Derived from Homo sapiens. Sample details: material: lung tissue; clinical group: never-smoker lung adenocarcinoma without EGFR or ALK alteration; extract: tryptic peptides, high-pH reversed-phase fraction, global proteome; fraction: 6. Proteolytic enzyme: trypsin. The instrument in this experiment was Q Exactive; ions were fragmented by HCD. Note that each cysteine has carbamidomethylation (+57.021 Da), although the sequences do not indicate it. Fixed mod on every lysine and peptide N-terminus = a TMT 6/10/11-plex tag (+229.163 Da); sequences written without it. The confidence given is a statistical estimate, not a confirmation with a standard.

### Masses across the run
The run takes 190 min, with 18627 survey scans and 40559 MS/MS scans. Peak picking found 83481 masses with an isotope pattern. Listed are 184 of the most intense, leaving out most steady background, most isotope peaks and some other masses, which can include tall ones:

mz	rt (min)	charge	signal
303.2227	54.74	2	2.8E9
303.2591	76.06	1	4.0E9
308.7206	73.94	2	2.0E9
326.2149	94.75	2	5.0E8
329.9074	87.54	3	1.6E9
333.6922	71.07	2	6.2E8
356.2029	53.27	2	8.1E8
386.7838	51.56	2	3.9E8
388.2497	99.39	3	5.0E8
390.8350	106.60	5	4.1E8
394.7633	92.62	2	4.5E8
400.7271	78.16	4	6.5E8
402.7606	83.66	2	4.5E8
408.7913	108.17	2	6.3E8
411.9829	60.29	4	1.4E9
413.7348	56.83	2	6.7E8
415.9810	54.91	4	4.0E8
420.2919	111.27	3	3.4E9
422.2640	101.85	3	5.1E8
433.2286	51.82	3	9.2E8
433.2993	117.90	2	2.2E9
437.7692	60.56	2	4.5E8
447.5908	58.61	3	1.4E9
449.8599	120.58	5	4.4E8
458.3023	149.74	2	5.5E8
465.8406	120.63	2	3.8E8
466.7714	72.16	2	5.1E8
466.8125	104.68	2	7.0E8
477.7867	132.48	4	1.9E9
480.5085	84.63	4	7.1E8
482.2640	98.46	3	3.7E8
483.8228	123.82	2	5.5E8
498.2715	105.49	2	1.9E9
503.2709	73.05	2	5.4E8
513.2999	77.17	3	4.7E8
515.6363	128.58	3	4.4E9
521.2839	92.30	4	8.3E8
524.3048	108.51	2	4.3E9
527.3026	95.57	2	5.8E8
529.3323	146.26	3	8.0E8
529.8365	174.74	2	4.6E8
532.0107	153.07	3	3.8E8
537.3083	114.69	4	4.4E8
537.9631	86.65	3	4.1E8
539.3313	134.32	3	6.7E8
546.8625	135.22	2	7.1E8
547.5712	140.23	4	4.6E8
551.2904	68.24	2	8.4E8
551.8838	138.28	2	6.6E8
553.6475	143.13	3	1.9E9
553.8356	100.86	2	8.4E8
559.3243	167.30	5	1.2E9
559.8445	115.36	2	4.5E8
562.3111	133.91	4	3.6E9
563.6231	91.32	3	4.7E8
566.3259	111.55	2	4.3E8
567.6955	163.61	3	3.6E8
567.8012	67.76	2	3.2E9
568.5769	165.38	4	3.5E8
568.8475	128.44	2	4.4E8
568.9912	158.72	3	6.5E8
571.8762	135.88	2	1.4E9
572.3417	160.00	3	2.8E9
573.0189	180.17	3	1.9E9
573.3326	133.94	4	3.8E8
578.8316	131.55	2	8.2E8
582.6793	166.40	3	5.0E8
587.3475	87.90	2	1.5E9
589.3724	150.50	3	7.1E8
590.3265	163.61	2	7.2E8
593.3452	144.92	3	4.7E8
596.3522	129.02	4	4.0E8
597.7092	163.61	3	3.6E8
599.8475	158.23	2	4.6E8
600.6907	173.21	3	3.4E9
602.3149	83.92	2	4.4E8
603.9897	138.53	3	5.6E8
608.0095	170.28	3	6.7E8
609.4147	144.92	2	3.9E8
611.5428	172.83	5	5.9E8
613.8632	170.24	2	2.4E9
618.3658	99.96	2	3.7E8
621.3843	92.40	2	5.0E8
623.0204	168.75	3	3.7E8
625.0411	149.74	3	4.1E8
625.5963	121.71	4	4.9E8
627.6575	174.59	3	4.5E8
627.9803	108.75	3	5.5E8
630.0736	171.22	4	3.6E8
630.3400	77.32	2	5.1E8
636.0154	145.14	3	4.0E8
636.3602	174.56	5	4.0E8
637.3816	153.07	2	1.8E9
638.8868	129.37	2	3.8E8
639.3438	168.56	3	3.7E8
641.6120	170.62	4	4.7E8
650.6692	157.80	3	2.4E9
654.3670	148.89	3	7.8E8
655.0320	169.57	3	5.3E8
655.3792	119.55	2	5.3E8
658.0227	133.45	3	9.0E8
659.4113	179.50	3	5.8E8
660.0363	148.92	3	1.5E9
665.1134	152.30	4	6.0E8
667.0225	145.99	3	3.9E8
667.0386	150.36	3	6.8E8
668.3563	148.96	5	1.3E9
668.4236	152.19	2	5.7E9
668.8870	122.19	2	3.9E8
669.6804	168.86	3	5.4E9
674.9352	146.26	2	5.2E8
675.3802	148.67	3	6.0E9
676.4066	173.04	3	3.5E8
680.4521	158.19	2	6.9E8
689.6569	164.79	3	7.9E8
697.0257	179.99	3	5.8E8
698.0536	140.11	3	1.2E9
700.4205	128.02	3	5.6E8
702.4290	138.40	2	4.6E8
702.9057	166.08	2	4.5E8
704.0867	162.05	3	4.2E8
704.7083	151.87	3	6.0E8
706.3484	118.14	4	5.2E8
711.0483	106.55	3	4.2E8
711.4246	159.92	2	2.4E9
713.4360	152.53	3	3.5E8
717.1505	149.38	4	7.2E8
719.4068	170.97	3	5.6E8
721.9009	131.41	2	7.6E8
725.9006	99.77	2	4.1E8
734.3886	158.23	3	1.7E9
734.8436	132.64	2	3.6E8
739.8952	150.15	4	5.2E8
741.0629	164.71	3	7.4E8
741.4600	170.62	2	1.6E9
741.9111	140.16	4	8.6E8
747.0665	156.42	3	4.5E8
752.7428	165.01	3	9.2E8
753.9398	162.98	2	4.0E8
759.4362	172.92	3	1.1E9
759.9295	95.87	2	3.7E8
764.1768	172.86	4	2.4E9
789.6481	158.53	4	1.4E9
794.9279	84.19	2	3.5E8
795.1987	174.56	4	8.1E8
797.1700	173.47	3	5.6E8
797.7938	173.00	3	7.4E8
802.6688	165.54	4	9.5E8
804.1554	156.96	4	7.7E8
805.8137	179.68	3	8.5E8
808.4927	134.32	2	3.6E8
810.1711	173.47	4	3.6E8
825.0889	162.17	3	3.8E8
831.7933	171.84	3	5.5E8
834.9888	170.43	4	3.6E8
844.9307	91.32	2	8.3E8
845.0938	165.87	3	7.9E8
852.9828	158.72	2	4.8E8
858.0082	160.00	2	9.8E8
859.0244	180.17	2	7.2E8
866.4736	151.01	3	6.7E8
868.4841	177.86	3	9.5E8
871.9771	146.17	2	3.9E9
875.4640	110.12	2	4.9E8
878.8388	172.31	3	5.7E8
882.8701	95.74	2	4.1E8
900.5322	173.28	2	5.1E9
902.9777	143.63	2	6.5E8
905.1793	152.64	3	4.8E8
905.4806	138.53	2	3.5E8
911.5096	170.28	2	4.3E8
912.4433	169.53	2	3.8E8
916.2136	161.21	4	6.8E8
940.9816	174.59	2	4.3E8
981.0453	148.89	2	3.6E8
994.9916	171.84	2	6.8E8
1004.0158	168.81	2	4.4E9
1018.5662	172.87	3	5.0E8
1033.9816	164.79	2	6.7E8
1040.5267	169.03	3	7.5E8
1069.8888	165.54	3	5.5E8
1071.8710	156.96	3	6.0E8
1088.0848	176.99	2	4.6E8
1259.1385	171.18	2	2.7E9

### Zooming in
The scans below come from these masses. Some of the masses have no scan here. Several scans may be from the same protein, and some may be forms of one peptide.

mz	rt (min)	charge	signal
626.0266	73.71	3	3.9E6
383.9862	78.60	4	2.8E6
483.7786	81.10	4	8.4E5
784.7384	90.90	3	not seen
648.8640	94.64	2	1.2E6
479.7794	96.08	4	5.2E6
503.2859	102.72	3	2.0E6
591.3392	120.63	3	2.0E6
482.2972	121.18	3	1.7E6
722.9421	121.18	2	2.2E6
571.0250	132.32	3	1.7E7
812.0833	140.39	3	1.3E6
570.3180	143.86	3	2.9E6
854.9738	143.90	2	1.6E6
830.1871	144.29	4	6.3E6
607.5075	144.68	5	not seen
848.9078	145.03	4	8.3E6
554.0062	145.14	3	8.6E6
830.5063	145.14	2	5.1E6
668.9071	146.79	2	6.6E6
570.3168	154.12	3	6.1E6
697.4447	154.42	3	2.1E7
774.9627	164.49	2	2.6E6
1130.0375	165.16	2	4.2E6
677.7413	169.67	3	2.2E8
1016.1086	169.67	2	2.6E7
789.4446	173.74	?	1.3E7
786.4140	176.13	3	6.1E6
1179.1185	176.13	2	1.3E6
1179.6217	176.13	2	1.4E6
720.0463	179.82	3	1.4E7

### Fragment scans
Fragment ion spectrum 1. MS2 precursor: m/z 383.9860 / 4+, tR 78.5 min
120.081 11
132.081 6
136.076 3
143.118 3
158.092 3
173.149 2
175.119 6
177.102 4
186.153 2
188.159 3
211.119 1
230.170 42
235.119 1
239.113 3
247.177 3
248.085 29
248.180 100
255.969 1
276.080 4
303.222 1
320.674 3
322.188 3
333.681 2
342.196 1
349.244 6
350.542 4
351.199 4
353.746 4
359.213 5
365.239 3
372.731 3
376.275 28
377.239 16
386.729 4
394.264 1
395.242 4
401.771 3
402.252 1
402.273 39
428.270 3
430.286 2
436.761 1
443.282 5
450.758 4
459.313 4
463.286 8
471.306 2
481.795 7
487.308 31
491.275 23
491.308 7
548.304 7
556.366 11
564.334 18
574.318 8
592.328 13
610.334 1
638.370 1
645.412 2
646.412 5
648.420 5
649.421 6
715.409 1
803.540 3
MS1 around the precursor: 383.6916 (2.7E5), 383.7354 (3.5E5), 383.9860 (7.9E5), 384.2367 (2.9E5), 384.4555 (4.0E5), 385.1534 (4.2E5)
Best hit: unassigned

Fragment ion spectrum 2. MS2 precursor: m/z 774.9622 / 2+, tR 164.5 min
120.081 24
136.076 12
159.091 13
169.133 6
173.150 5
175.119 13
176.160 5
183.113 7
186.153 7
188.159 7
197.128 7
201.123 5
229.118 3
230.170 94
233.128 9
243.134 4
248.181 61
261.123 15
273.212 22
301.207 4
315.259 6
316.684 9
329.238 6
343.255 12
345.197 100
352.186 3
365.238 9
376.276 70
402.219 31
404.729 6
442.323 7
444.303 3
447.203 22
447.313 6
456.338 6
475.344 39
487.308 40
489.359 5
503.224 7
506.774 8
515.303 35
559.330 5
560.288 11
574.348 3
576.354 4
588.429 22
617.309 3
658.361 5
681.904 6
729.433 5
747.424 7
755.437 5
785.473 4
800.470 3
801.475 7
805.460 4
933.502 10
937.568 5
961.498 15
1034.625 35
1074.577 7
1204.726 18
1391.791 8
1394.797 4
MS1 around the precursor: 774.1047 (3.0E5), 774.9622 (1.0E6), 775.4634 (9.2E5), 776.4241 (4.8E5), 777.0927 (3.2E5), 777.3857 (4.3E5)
Best hit: N(+0.98)GIPYWIVK (99%)
Fragment matches:
mz,ion
376.276,y1
475.344,y2
588.429,y3
937.568,y5
1034.625,y6
1204.726,y8
345.197,b1
402.219,b2
515.303,b3
961.498,b6
1074.577,b7
487.308,a3
933.502,a6
233.128,internal-PY-CO
261.123,internal-PY
447.203,internal-PYW
560.288,internal-IPYW
136.076,immonium Y
159.091,immonium W
230.170,tag ion

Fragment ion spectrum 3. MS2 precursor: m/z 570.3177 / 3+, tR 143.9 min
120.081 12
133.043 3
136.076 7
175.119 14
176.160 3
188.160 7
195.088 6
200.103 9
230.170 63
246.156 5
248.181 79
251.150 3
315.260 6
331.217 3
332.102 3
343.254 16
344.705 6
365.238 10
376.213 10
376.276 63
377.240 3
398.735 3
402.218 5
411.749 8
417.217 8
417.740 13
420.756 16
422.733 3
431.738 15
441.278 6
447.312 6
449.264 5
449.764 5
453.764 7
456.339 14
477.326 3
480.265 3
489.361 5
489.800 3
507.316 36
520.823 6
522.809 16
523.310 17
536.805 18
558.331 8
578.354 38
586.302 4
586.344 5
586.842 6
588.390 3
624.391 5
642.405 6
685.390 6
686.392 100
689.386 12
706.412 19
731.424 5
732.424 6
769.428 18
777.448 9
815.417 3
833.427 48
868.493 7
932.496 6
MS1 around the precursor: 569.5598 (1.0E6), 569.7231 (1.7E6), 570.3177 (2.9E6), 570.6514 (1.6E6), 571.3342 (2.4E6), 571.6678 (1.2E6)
Best hit: LIDDM(+15.99)VAQAMK (99%)
Fragment matches:
mz,ion
376.276,y1
507.316,y2
578.354,y3
706.412,y4
777.448,y5
343.254,b1
456.339,b2
686.392,b4
833.427,b5
932.496,b6
689.386,y4-NH3
769.428,b5-CH4SO
815.417,b5-H2O
868.493,b6-CH4SO
315.260,a1
200.103,internal-AQ
230.170,tag ion

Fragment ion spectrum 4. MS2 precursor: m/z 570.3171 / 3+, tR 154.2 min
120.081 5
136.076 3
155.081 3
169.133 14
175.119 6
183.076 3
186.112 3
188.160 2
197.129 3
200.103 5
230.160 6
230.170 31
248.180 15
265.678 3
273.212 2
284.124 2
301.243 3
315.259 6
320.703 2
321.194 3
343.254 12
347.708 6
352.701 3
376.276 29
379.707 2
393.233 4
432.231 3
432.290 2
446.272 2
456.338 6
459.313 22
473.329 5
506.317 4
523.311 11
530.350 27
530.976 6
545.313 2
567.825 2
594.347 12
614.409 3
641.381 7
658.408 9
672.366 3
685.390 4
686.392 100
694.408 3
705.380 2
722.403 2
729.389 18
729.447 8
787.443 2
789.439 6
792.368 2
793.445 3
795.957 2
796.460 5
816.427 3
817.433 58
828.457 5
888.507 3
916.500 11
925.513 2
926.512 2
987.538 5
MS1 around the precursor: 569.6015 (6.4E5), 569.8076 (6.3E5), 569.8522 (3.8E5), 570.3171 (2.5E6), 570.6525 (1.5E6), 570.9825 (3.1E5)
Same precursor as scan 3, but 10 min later. A modification may sit on another residue here, which would move the fragments between the two sites. The peaks in common include scan 3's b1, b2, b4 and y1.
Best hit: LIDDMVAQAM(+15.99)K (99%)
Fragment matches:
mz,ion
376.276,y1
523.311,y2
594.347,y3
722.403,y4
793.445,y5
343.254,b1
456.338,b2
686.392,b4
817.433,b5
916.500,b6
987.538,b7
459.313,y2-CH4SO
530.350,y3-CH4SO
658.408,y4-CH4SO
705.380,y4-NH3
729.447,y5-CH4SO
315.259,a1
789.439,a5
888.507,a6
200.103,internal-AQ
230.170,tag ion

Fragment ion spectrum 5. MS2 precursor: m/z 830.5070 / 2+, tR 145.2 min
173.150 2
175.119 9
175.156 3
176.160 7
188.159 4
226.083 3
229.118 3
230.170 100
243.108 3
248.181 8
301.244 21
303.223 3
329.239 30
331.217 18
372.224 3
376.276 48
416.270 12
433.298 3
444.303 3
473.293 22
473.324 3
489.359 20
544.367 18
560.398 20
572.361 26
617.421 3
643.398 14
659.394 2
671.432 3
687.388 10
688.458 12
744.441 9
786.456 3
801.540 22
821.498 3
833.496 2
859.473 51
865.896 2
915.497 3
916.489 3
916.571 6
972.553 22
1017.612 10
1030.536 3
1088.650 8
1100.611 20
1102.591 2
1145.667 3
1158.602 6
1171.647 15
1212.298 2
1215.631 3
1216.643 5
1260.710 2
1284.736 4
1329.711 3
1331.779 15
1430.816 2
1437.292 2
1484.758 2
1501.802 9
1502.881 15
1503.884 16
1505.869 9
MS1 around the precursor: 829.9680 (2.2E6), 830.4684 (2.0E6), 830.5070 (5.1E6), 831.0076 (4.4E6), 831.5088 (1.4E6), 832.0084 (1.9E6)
Best hit: VSGVATDIQALK (99%)
Fragment matches:
mz,ion
376.276,y1
489.359,y2
560.398,y3
688.458,y4
801.540,y5
916.571,y6
1017.612,y7
1088.650,y8
1331.779,y11
329.239,b1
416.270,b2
473.293,b3
572.361,b4
643.398,b5
744.441,b6
859.473,b7
972.553,b8
1100.611,b9
1171.647,b10
1284.736,b11
671.432,y4-NH3
301.244,a1
544.367,a4
821.498,prec-H2O^2
229.118,internal-DI
230.170,tag ion

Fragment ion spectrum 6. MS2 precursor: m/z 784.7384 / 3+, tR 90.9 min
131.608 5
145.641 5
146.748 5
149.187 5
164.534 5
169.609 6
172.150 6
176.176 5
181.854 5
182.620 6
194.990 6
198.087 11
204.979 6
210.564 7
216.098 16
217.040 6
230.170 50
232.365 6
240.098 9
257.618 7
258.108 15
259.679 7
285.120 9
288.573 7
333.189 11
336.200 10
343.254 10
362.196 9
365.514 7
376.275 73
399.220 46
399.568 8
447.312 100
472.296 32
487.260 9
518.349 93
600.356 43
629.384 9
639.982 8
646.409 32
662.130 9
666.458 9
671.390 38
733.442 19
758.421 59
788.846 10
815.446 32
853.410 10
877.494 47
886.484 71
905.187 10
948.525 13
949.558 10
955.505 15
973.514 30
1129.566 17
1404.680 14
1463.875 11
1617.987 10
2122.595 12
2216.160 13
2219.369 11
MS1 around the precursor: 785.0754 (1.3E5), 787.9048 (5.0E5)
Best hit: LEQASGASSSQEAGSSQAAK (99%)
Fragment matches:
mz,ion
376.275,y1
447.312,y2
518.349,y3
259.679,y3^2
646.409,y4
733.442,y5
877.494,y7
948.525,y8
343.254,b1
472.296,b2
600.356,b3
671.390,b4
758.421,b5
815.446,b6
886.484,b7
973.514,b8
1404.680,b12
629.384,y4-NH3
955.505,b8-H2O
1129.566,b10-H2O
198.087,internal-SQ-H2O
216.098,internal-SQ
240.098,internal-EQ-H2O
258.108,internal-EQ
230.170,tag ion

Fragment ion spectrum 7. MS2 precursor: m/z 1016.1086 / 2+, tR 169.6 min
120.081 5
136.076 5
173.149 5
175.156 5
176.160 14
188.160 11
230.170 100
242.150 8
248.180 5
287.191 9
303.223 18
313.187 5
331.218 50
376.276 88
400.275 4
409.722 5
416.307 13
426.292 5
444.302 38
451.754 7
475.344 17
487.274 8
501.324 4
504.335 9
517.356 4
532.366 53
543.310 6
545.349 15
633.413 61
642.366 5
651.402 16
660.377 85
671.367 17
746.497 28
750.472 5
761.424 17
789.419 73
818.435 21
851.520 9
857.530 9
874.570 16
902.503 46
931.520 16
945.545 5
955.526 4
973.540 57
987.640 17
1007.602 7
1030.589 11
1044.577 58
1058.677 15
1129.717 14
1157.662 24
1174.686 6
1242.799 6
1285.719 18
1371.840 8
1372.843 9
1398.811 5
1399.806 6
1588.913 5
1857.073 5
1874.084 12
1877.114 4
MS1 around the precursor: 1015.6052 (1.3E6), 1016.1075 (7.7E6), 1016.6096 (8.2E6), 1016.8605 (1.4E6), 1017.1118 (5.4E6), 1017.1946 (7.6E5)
Best hit: TLTDELAALQITGVK (99%)
Fragment matches:
mz,ion
376.276,y1
475.344,y2
532.366,y3
633.413,y4
746.497,y5
987.640,y7
1058.677,y8
1129.717,y9
1242.799,y10
1371.840,y11
331.218,b1
444.302,b2
545.349,b3
660.377,b4
789.419,b5
902.503,b6
973.540,b7
1044.577,b8
1157.662,b9
1285.719,b10
1398.811,b11
857.530,y6-NH3
426.292,b2-H2O
642.366,b4-H2O
955.526,b7-H2O
303.223,a1
416.307,a2
517.356,a3
761.424,a5
945.545,a7
1007.602,prec-NH3^2
242.150,internal-LQ
313.187,internal-ALQ
230.170,tag ion
1372.843,y11 isotope
1399.806,b11 isotope

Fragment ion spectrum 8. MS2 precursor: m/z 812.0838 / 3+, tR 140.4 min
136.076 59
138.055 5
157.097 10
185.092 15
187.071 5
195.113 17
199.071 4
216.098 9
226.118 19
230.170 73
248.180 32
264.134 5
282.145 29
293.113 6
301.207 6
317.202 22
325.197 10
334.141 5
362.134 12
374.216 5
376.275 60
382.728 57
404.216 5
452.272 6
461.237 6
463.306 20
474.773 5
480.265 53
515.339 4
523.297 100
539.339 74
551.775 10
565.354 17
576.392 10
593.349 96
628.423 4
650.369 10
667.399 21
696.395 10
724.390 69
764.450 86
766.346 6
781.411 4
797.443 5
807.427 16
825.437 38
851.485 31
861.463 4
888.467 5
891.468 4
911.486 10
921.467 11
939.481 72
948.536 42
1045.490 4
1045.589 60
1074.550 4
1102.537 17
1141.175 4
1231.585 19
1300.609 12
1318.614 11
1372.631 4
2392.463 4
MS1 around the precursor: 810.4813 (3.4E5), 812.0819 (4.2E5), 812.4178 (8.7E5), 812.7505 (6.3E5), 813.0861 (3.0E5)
Best hit: SYLMTNYESAPPSPQYK (99%)
Fragment matches:
mz,ion
376.275,y1
539.339,y2
667.399,y3
764.450,y4
382.728,y4^2
851.485,y5
948.536,y6
474.773,y6^2
1045.589,y7
523.297,y7^2
317.202,b1
480.265,b2
593.349,b3
724.390,b4
825.437,b5
939.481,b6
1102.537,b7
1231.585,b8
1318.614,b9
650.369,y3-NH3
374.216,y4-NH3^2
807.427,b5-H2O
1300.609,b9-H2O
1372.631,b10-NH3
452.272,a2
565.354,a3
696.395,a4
797.443,a5
911.486,a6
1074.550,a7
157.097,internal-PS-CO
185.092,internal-PS
195.113,internal-PP
216.098,internal-TN
226.118,internal-PQ
264.134,internal-PPS-H2O
282.145,internal-PPS
293.113,internal-YE
136.076,immonium Y
230.170,tag ion

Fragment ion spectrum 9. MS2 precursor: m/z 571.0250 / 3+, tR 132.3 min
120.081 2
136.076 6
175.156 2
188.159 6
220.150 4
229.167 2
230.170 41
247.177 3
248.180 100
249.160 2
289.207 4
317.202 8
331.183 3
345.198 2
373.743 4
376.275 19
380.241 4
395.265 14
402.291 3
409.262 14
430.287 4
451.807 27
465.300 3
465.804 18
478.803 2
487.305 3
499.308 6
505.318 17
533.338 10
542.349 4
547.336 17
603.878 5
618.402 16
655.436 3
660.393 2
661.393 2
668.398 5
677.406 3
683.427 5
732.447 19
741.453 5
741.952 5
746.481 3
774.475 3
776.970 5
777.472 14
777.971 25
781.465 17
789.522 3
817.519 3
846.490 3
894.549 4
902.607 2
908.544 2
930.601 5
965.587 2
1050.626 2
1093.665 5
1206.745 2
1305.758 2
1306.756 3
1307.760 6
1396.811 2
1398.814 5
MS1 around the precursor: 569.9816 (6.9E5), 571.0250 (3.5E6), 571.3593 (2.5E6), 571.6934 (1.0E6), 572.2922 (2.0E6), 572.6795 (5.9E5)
Best hit: GFLVIGYLLEK picked at isotope +1 (80%) or anything else (20%)
Fragment matches:
mz,ion
376.275,y1
505.318,y2
618.402,y3
894.549,y5
487.305,y2-H2O
120.081,immonium F
136.076,immonium Y
230.170,tag ion

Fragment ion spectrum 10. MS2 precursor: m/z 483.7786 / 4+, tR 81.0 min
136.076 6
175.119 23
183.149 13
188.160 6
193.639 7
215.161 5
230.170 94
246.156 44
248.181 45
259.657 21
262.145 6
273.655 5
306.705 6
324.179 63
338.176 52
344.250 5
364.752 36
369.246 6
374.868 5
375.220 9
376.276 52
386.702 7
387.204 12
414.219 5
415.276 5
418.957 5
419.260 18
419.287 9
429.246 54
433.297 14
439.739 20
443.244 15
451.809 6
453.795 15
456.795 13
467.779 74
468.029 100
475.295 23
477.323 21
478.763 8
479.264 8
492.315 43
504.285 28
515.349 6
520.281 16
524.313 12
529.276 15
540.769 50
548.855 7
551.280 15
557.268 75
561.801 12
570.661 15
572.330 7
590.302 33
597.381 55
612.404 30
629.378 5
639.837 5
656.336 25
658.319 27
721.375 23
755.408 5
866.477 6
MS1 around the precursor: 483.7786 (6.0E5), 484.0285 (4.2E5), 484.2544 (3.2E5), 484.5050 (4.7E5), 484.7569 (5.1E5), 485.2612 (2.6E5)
Best hit: RCEPIAM(+15.99)TVPRK (99%)
Fragment matches:
mz,ion
376.276,y1
364.752,y4^2
415.276,y5^2
524.313,y7^2
629.378,y9^2
193.639,b1^2
273.655,b2^2
338.176,b3^2
386.702,b4^2
443.244,b5^2
478.763,b6^2
515.349,y2-NH3
612.404,y3-NH3
306.705,y3-NH3^2
492.315,y7-CH4SO^2
597.381,y9-CH4SO^2
529.276,b2-NH3
658.319,b3-NH3
467.779,prec-CH4SO^4
230.170,tag ion
468.029,prec-CH4SO^4 isotope
479.264,b6^2 isotope

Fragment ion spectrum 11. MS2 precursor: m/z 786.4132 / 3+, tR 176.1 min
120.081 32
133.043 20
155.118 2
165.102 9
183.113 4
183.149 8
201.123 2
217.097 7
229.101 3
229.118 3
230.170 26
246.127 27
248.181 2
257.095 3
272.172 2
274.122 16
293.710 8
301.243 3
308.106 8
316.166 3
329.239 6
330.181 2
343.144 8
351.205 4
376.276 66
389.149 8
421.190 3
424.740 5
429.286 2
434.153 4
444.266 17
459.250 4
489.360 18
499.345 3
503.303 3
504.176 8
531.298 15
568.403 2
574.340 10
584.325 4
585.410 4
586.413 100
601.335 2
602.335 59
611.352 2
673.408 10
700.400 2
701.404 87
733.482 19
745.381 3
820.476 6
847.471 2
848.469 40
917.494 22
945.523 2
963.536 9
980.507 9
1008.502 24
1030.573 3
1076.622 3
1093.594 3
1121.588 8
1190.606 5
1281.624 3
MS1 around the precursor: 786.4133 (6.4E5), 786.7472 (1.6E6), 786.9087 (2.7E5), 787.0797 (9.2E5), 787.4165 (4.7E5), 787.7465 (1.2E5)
Best hit: VDSAVFCLCLDDFPIK (99%)
Fragment matches:
mz,ion
376.276,y1
489.360,y2
586.413,y3
293.710,y3^2
733.482,y4
963.536,y6
1076.622,y7
329.239,b1
444.266,b2
531.298,b3
602.335,b4
701.404,b5
848.469,b6
1008.502,b7
1121.588,b8
1281.624,b9
568.403,y3-H2O
945.523,y6-H2O
584.325,b4-H2O
301.243,a1
503.303,a3
574.340,a4
673.408,a5
820.476,a6
980.507,a7
1093.594,a8
201.123,internal-LD-CO
229.118,internal-LD
246.127,internal-CL-CO
274.122,internal-CL
308.106,internal-FC
389.149,internal-CLD
421.190,internal-FCL
434.153,internal-CLC
504.176,internal-CLDD
120.081,immonium F
133.043,immonium C(cam)
230.170,tag ion

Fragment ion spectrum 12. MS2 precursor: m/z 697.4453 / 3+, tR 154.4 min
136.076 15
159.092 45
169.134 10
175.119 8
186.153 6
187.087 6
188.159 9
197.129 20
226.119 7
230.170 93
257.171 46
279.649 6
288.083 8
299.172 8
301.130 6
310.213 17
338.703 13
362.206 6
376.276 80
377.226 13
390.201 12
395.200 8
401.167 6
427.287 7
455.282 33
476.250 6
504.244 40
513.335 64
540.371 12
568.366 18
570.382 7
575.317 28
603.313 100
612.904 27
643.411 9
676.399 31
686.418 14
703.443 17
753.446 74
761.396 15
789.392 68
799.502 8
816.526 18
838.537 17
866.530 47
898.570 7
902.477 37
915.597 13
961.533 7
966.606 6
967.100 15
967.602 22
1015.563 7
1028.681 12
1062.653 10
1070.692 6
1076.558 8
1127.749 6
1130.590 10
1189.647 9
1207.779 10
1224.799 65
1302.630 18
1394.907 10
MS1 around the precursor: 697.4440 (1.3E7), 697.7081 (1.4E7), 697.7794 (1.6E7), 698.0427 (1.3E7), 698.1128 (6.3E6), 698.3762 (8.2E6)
Best hit: PQLQGIPVLVLGNKR (99%)
Fragment matches:
mz,ion
175.119,y1
703.443,y4
816.526,y5
915.597,y6
1028.681,y7
1127.749,y8
1224.799,y9
612.904,y9^2
1394.907,y11
455.282,b2
568.366,b3
753.446,b5
866.530,b6
1062.653,b8
686.418,y4-NH3
799.502,y5-NH3
898.570,y6-NH3
1207.779,y9-NH3
427.287,a2
540.371,a3
838.537,a6
299.172,internal-LQG
310.213,internal-IPV
230.170,tag ion

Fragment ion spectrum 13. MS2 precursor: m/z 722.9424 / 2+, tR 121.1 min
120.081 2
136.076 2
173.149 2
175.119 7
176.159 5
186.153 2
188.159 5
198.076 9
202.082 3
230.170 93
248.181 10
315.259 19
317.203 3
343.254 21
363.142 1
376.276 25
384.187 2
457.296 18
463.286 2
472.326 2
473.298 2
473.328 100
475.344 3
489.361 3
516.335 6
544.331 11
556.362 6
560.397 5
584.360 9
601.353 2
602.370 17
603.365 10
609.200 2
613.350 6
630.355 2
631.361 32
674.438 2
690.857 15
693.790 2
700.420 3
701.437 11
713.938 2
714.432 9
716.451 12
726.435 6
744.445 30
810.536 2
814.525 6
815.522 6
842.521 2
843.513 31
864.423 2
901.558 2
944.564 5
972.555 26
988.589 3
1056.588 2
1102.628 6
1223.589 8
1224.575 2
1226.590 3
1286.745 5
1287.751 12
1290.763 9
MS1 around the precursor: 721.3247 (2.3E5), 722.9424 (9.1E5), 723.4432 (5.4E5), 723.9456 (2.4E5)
Best hit: LNSSIVEPK (99%)
Fragment matches:
mz,ion
376.276,y1
473.328,y2
602.370,y3
701.437,y4
814.525,y5
901.558,y6
988.589,y7
1102.628,y8
343.254,b1
457.296,b2
544.331,b3
631.361,b4
744.445,b5
843.513,b6
972.555,b7
584.360,y3-H2O
613.350,b4-H2O
726.435,b5-H2O
315.259,a1
516.335,a3
603.365,a4
716.451,a5
815.522,a6
944.564,a7
713.938,prec-H2O^2
714.432,prec-NH3^2
202.082,internal-NS
230.170,tag ion

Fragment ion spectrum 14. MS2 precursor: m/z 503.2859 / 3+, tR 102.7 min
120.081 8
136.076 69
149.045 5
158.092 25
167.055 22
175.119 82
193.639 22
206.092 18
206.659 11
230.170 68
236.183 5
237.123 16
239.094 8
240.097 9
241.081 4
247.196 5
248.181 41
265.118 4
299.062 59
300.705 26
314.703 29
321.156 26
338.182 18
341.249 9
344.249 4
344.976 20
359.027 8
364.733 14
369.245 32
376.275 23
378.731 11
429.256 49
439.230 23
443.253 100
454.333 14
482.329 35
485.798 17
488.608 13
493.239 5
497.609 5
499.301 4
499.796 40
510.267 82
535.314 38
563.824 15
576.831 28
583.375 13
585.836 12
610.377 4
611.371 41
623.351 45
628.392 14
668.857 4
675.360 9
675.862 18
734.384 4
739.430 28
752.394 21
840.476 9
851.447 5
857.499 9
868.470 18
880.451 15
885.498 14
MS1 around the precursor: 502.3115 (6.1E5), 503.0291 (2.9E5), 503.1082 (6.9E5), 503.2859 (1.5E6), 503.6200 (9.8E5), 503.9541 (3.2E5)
Best hit: ARLEGEIATYR (95%)
Fragment matches:
mz,ion
175.119,y1
338.182,y2
439.230,y3
510.267,y4
623.351,y5
752.394,y6
378.731,b5^2
885.498,b6
443.253,b6^2
499.796,b7^2
535.314,b8^2
585.836,b9^2
158.092,y1-NH3
321.156,y2-NH3
493.239,y4-NH3
734.384,y6-H2O
739.430,b5-NH3
868.470,b6-NH3
576.831,b9-H2O^2
857.499,a6
497.609,prec-NH3^3
237.123,internal-TY-CO
265.118,internal-TY
136.076,immonium Y
230.170,tag ion

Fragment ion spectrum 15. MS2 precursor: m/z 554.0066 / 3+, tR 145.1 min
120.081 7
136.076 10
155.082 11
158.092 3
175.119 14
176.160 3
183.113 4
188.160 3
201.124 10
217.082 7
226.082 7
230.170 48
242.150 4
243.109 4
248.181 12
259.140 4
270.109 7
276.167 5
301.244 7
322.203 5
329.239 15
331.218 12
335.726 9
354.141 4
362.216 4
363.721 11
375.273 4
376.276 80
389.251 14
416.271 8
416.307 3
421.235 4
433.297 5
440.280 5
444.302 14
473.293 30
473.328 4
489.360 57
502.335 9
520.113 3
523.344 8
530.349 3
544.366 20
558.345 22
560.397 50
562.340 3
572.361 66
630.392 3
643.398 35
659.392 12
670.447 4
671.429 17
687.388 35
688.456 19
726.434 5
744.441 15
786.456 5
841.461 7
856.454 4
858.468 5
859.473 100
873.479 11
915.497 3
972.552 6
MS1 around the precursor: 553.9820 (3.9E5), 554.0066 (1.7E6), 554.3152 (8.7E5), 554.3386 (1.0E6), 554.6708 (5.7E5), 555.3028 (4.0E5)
Same neutral mass as scan 5, in a different charge state and at about the same time. The peaks in common include scan 5's b5, b6, b7, b8, y1, y2, y3 and y4.
Best hit: VSGVATDIQALK (99%)
Fragment matches:
mz,ion
376.276,y1
489.360,y2
560.397,y3
688.456,y4
329.239,b1
416.271,b2
473.293,b3
572.361,b4
643.398,b5
744.441,b6
859.473,b7
972.552,b8
670.447,y4-H2O
671.429,y4-NH3
726.434,b6-H2O
841.461,b7-H2O
301.244,a1
544.366,a4
217.082,internal-TD
242.150,internal-IQ
230.170,tag ion

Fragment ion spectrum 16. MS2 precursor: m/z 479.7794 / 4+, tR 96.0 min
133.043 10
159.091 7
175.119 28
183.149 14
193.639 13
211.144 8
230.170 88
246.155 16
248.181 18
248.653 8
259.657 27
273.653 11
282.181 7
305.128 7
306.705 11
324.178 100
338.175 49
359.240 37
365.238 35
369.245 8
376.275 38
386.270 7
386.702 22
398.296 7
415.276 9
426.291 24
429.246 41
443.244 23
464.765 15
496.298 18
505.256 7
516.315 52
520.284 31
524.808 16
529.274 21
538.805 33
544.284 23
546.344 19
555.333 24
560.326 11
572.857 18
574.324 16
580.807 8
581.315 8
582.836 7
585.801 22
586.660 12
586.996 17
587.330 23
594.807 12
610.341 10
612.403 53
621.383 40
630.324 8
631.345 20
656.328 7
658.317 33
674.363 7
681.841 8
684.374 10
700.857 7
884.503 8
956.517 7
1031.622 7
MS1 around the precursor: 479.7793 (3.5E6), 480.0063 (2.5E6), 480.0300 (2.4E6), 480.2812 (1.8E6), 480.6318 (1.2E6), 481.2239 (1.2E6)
Against scan 10, the neutral mass is about 16.00 Da lighter. The peaks in common include that scan's b1^2, b2^2, b3^2, b4^2, b5^2, y1 and y5^2. Shifted by that mass, divided by the ion's charge: that scan's y7^2 to 516.315, y9^2 to 621.383.
Best hit: RCEPIAMTVPRK (99%)
Fragment matches:
mz,ion
376.275,y1
415.276,y5^2
1031.622,y7
516.315,y7^2
572.857,y8^2
621.383,y9^2
386.270,b1
193.639,b1^2
273.653,b2^2
338.175,b3^2
386.702,b4^2
443.244,b5^2
956.517,b6
544.284,b7^2
594.807,b8^2
612.403,y3-NH3
306.705,y3-NH3^2
529.274,b2-NH3
658.317,b3-NH3
585.801,b8-H2O^2
282.181,internal-PIA
133.043,immonium C(cam)
230.170,tag ion

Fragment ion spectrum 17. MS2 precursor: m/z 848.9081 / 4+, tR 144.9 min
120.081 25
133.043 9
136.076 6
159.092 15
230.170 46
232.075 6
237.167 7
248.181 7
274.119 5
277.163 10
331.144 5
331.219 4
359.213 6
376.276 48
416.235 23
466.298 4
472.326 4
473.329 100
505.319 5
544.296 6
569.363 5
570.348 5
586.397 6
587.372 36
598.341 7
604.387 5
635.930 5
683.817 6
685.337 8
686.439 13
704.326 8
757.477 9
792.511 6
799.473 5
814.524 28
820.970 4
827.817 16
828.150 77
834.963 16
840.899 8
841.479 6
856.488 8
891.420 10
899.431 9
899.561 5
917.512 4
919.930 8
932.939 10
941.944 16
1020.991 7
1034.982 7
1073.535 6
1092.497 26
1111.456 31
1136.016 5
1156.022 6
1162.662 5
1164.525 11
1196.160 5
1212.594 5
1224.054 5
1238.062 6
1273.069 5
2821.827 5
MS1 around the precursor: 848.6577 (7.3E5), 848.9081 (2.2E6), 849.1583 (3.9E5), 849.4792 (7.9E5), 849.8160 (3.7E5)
Best hit: ADQCYEDVRVSQTTWDSGFCAVNPK picked at isotope +1 (99%)
Fragment matches:
mz,ion
376.276,y1
473.329,y2
237.167,y2^2
587.372,y3
686.439,y4
757.477,y5
917.512,y6
416.235,b2
544.296,b3
704.326,b4
1111.456,b7
683.817,b9^2
840.899,b12^2
891.420,b13^2
941.944,b14^2
1034.982,b15^2
1092.497,b16^2
1136.016,b17^2
1164.525,b18^2
1238.062,b19^2
569.363,y3-H2O
570.348,y3-NH3
932.939,b14-H2O^2
232.075,internal-CA
331.144,internal-CAV
120.081,immonium F
133.043,immonium C(cam)
136.076,immonium Y
159.092,immonium W
230.170,tag ion

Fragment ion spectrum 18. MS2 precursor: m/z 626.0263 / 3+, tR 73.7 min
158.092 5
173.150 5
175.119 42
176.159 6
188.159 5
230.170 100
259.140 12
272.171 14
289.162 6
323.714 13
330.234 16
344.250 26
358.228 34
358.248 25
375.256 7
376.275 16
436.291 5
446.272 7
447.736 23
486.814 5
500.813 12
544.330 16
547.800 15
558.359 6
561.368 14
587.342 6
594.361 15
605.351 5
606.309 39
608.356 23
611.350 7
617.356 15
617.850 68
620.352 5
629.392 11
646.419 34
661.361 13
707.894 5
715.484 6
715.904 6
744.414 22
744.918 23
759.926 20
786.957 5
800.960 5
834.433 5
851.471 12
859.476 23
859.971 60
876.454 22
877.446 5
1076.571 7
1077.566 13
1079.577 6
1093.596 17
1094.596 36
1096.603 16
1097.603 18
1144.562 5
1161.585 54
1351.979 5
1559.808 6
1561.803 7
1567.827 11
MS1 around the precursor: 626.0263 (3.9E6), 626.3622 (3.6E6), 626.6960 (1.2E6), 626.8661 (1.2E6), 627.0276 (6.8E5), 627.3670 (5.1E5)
Best hit: QKPSTSQSQGLTR (99%)
Fragment matches:
mz,ion
175.119,y1
446.272,y4
661.361,y6
876.454,y8
1161.585,y11
759.926,y12^2
358.228,b1
715.484,b2
358.248,b2^2
500.813,b5^2
544.330,b6^2
608.356,b7^2
715.904,b9^2
744.414,b10^2
800.960,b11^2
158.092,y1-NH3
259.140,y2-NH3
1144.562,y11-NH3
330.234,a1
620.352,prec-NH3^3
230.170,tag ion
744.918,b10^2 isotope

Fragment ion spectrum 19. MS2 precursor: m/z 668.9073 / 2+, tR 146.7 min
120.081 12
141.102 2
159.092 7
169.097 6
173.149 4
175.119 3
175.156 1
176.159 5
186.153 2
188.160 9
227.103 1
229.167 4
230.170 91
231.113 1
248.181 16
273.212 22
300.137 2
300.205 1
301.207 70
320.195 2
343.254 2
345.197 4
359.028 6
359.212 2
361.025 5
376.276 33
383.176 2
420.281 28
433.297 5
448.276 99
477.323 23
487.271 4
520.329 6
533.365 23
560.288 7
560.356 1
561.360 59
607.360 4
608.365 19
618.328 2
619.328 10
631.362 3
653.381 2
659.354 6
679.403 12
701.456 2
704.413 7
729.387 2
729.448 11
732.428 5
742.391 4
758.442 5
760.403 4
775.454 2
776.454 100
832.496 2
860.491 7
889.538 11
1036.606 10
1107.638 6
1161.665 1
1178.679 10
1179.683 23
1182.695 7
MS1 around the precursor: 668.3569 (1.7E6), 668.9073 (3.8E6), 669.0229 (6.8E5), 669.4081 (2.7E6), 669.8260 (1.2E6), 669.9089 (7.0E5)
Best hit: AFLPAMTK (99%)
Fragment matches:
mz,ion
376.276,y1
477.323,y2
608.365,y3
679.403,y4
776.454,y5
889.538,y6
1036.606,y7
301.207,b1
448.276,b2
561.360,b3
729.448,b5
860.491,b6
758.442,y5-H2O
273.212,a1
420.281,a2
533.365,a3
701.456,a5
832.496,a6
141.102,internal-PA-CO
169.097,internal-PA
300.137,internal-PAM
120.081,immonium F
230.170,tag ion

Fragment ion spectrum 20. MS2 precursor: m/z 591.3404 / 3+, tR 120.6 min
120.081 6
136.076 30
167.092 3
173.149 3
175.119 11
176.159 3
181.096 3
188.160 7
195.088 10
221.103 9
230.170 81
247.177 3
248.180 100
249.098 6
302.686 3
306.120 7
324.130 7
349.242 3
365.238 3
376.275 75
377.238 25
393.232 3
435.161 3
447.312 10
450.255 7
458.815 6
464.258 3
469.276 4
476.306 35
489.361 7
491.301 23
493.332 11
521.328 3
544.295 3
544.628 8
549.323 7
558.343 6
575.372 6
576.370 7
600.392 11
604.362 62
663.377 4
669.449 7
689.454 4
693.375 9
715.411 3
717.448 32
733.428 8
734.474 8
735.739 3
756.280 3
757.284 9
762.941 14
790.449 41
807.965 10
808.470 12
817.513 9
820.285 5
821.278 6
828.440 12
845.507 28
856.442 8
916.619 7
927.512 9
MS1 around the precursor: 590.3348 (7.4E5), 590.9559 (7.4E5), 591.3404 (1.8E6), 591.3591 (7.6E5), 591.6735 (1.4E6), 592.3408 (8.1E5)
Best hit: FVQLQHGEIDK (99%)
Fragment matches:
mz,ion
376.275,y1
491.301,y2
733.428,y4
790.449,y5
927.512,y6
464.258,y6^2
377.238,b1
476.306,b2
604.362,b3
717.448,b4
845.507,b5
715.411,y4-H2O
349.242,a1
576.370,a3
689.454,a4
817.513,a5
167.092,internal-HG-CO
195.088,internal-HG
306.120,internal-HGE-H2O
324.130,internal-HGE
469.276,internal-VQLQ
120.081,immonium F
230.170,tag ion

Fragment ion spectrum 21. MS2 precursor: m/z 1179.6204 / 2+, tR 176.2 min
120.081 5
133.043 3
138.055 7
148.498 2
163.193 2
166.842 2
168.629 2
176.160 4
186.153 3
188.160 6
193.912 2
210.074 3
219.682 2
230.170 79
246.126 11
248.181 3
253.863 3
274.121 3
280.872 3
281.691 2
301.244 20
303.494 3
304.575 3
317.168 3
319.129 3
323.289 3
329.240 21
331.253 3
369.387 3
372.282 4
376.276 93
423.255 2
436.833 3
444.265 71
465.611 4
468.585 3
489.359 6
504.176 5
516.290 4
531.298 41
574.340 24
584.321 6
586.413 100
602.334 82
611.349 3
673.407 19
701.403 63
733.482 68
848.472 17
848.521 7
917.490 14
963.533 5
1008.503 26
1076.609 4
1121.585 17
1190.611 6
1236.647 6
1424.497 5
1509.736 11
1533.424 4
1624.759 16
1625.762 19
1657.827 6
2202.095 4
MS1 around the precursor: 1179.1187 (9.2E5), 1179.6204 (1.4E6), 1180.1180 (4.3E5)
Best hit: VDSAVFCLCLDDFPIK picked at isotope +1 (99%)
Fragment matches:
mz,ion
376.276,y1
489.359,y2
586.413,y3
733.482,y4
963.533,y6
1076.609,y7
1236.647,y8
329.240,b1
444.265,b2
531.298,b3
602.334,b4
701.403,b5
848.472,b6
1008.503,b7
1121.585,b8
1509.736,b11
1624.759,b12
584.321,b4-H2O
301.244,a1
574.340,a4
673.407,a5
246.126,internal-CL-CO
274.121,internal-CL
504.176,internal-CLDD
120.081,immonium F
133.043,immonium C(cam)
230.170,tag ion
1625.762,b12 isotope

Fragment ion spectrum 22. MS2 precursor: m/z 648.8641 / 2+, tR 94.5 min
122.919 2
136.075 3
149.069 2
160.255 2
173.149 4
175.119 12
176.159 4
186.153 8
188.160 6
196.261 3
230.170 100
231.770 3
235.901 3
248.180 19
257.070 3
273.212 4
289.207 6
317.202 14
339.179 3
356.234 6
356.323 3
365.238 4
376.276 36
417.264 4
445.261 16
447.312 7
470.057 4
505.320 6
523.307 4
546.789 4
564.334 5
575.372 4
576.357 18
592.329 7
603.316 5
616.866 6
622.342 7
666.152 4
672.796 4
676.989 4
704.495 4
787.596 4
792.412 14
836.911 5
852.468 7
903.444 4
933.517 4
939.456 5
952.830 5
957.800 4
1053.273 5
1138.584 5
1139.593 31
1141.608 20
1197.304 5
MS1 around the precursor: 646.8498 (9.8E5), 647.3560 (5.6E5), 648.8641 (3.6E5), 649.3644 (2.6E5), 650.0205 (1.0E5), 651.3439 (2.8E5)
Best hit: SQFEAQ(+0.98)K (99%)
Fragment matches:
mz,ion
376.276,y1
505.320,y2
576.357,y3
852.468,y5
317.202,b1
445.261,b2
592.329,b3
792.412,b5
903.444,b6-H2O
289.207,a1
417.264,a2
564.334,a3
230.170,tag ion

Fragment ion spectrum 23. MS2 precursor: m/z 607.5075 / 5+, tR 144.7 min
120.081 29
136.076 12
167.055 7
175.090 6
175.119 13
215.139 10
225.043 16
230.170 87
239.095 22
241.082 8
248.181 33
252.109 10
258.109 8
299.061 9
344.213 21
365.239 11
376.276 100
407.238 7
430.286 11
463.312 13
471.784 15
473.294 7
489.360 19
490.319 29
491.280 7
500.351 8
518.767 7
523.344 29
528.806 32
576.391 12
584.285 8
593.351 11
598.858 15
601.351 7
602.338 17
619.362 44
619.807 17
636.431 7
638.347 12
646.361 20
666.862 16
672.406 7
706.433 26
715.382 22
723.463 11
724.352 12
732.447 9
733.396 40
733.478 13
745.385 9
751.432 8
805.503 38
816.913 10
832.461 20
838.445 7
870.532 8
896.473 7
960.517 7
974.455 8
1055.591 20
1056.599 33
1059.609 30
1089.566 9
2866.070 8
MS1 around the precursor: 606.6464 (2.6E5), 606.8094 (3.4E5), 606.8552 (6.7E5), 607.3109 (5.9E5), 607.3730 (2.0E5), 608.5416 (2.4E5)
Best hit: VTYLVHNFEEGGGVAMGM(+15.99)YNQDK (45%) or VTYLVHNFEEGGGVAM(+15.99)GMYNQDK (45%)
The fragments leave the site open.
Fragment matches, taking the likeliest candidate:
mz,ion
376.276,y1
619.362,y3
896.473,y5
430.286,b2
593.351,b3
706.433,b4
805.503,b5
471.784,b6^2
1056.599,b7
528.806,b7^2
602.338,b8^2
666.862,b9^2
816.913,b13^2
473.294,y2-H2O
601.351,y3-H2O
252.109,internal-HN
120.081,immonium F
136.076,immonium Y
230.170,tag ion

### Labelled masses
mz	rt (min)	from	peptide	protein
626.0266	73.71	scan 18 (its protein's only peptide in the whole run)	QKPSTSQSQGLTR	ZFYVE19 (rests on one peptide)
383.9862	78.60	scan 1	unlabelled	-
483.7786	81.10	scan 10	RCEPIAM(+15.99)TVPRK	CORO1A
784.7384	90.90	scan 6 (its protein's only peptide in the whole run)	LEQASGASSSQEAGSSQAAK	TSEN34 (rests on one peptide)
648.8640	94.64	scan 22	SQFEAQ(+0.98)K	IDH1
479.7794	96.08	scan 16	RCEPIAMTVPRK	CORO1A
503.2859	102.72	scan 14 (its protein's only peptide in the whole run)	ARLEGEIATYR	KRT36 (or a close relative), a contaminant (rests on one peptide)
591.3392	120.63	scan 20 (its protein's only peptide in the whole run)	FVQLQHGEIDK	CPEB4 (rests on one peptide)
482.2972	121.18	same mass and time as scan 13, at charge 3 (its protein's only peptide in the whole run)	LNSSIVEPK	NFKB2 (rests on one peptide)
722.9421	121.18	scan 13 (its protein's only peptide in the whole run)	LNSSIVEPK	NFKB2 (rests on one peptide)
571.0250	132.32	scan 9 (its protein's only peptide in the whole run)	GFLVIGYLLEK picked at isotope +1 (uncertain)	NBEA, if the peptide is right (rests on one peptide)
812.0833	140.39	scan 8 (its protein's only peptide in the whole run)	SYLMTNYESAPPSPQYK	GGCT (rests on one peptide)
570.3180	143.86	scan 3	LIDDM(+15.99)VAQAMK	IDH1
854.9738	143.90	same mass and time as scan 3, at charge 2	LIDDM(+15.99)VAQAMK	IDH1
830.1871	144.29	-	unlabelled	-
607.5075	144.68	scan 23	VTYLVHNFEEGGGVAMGM(+15.99)YNQDK (site uncertain)	IDH1
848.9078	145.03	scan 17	ADQCYEDVRVSQTTWDSGFCAVNPK picked at isotope +1	CORO1A
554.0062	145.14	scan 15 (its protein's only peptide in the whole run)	VSGVATDIQALK	BCR (rests on one peptide)
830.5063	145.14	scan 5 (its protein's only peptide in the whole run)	VSGVATDIQALK	BCR (rests on one peptide)
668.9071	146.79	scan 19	AFLPAMTK	HSD17B11
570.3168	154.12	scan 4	LIDDMVAQAM(+15.99)K	IDH1
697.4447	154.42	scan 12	PQLQGIPVLVLGNKR	ARL8B (or a close relative)
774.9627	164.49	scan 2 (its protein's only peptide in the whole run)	N(+0.98)GIPYWIVK	CTSH (rests on one peptide)
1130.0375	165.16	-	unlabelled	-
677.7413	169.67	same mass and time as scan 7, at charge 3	TLTDELAALQITGVK	HSD17B11
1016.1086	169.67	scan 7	TLTDELAALQITGVK	HSD17B11
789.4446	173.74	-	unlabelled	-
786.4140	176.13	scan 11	VDSAVFCLCLDDFPIK	CPT2
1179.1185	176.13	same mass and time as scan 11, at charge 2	VDSAVFCLCLDDFPIK	CPT2
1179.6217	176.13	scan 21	VDSAVFCLCLDDFPIK picked at isotope +1	CPT2
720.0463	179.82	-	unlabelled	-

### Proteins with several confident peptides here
- Scans 3, 4, 22 and 23: 3 peptides of Isocitrate dehydrogenase [NADP] cytoplasmic (IDH1, O75874). These scans cover residues 165-187, 237-243 and 250-260 of its 414 residues.
- Scans 7 and 19: 2 peptides of Estradiol 17-beta-dehydrogenase 11 (HSD17B11, Q8NBQ5). These scans cover residues 154-161 and 198-212 of its 300 residues.
- Scans 10, 16 and 17: 2 peptides of Coronin-1A (CORO1A, P31146). These scans cover residues 21-45 and 344-355 of its 461 residues.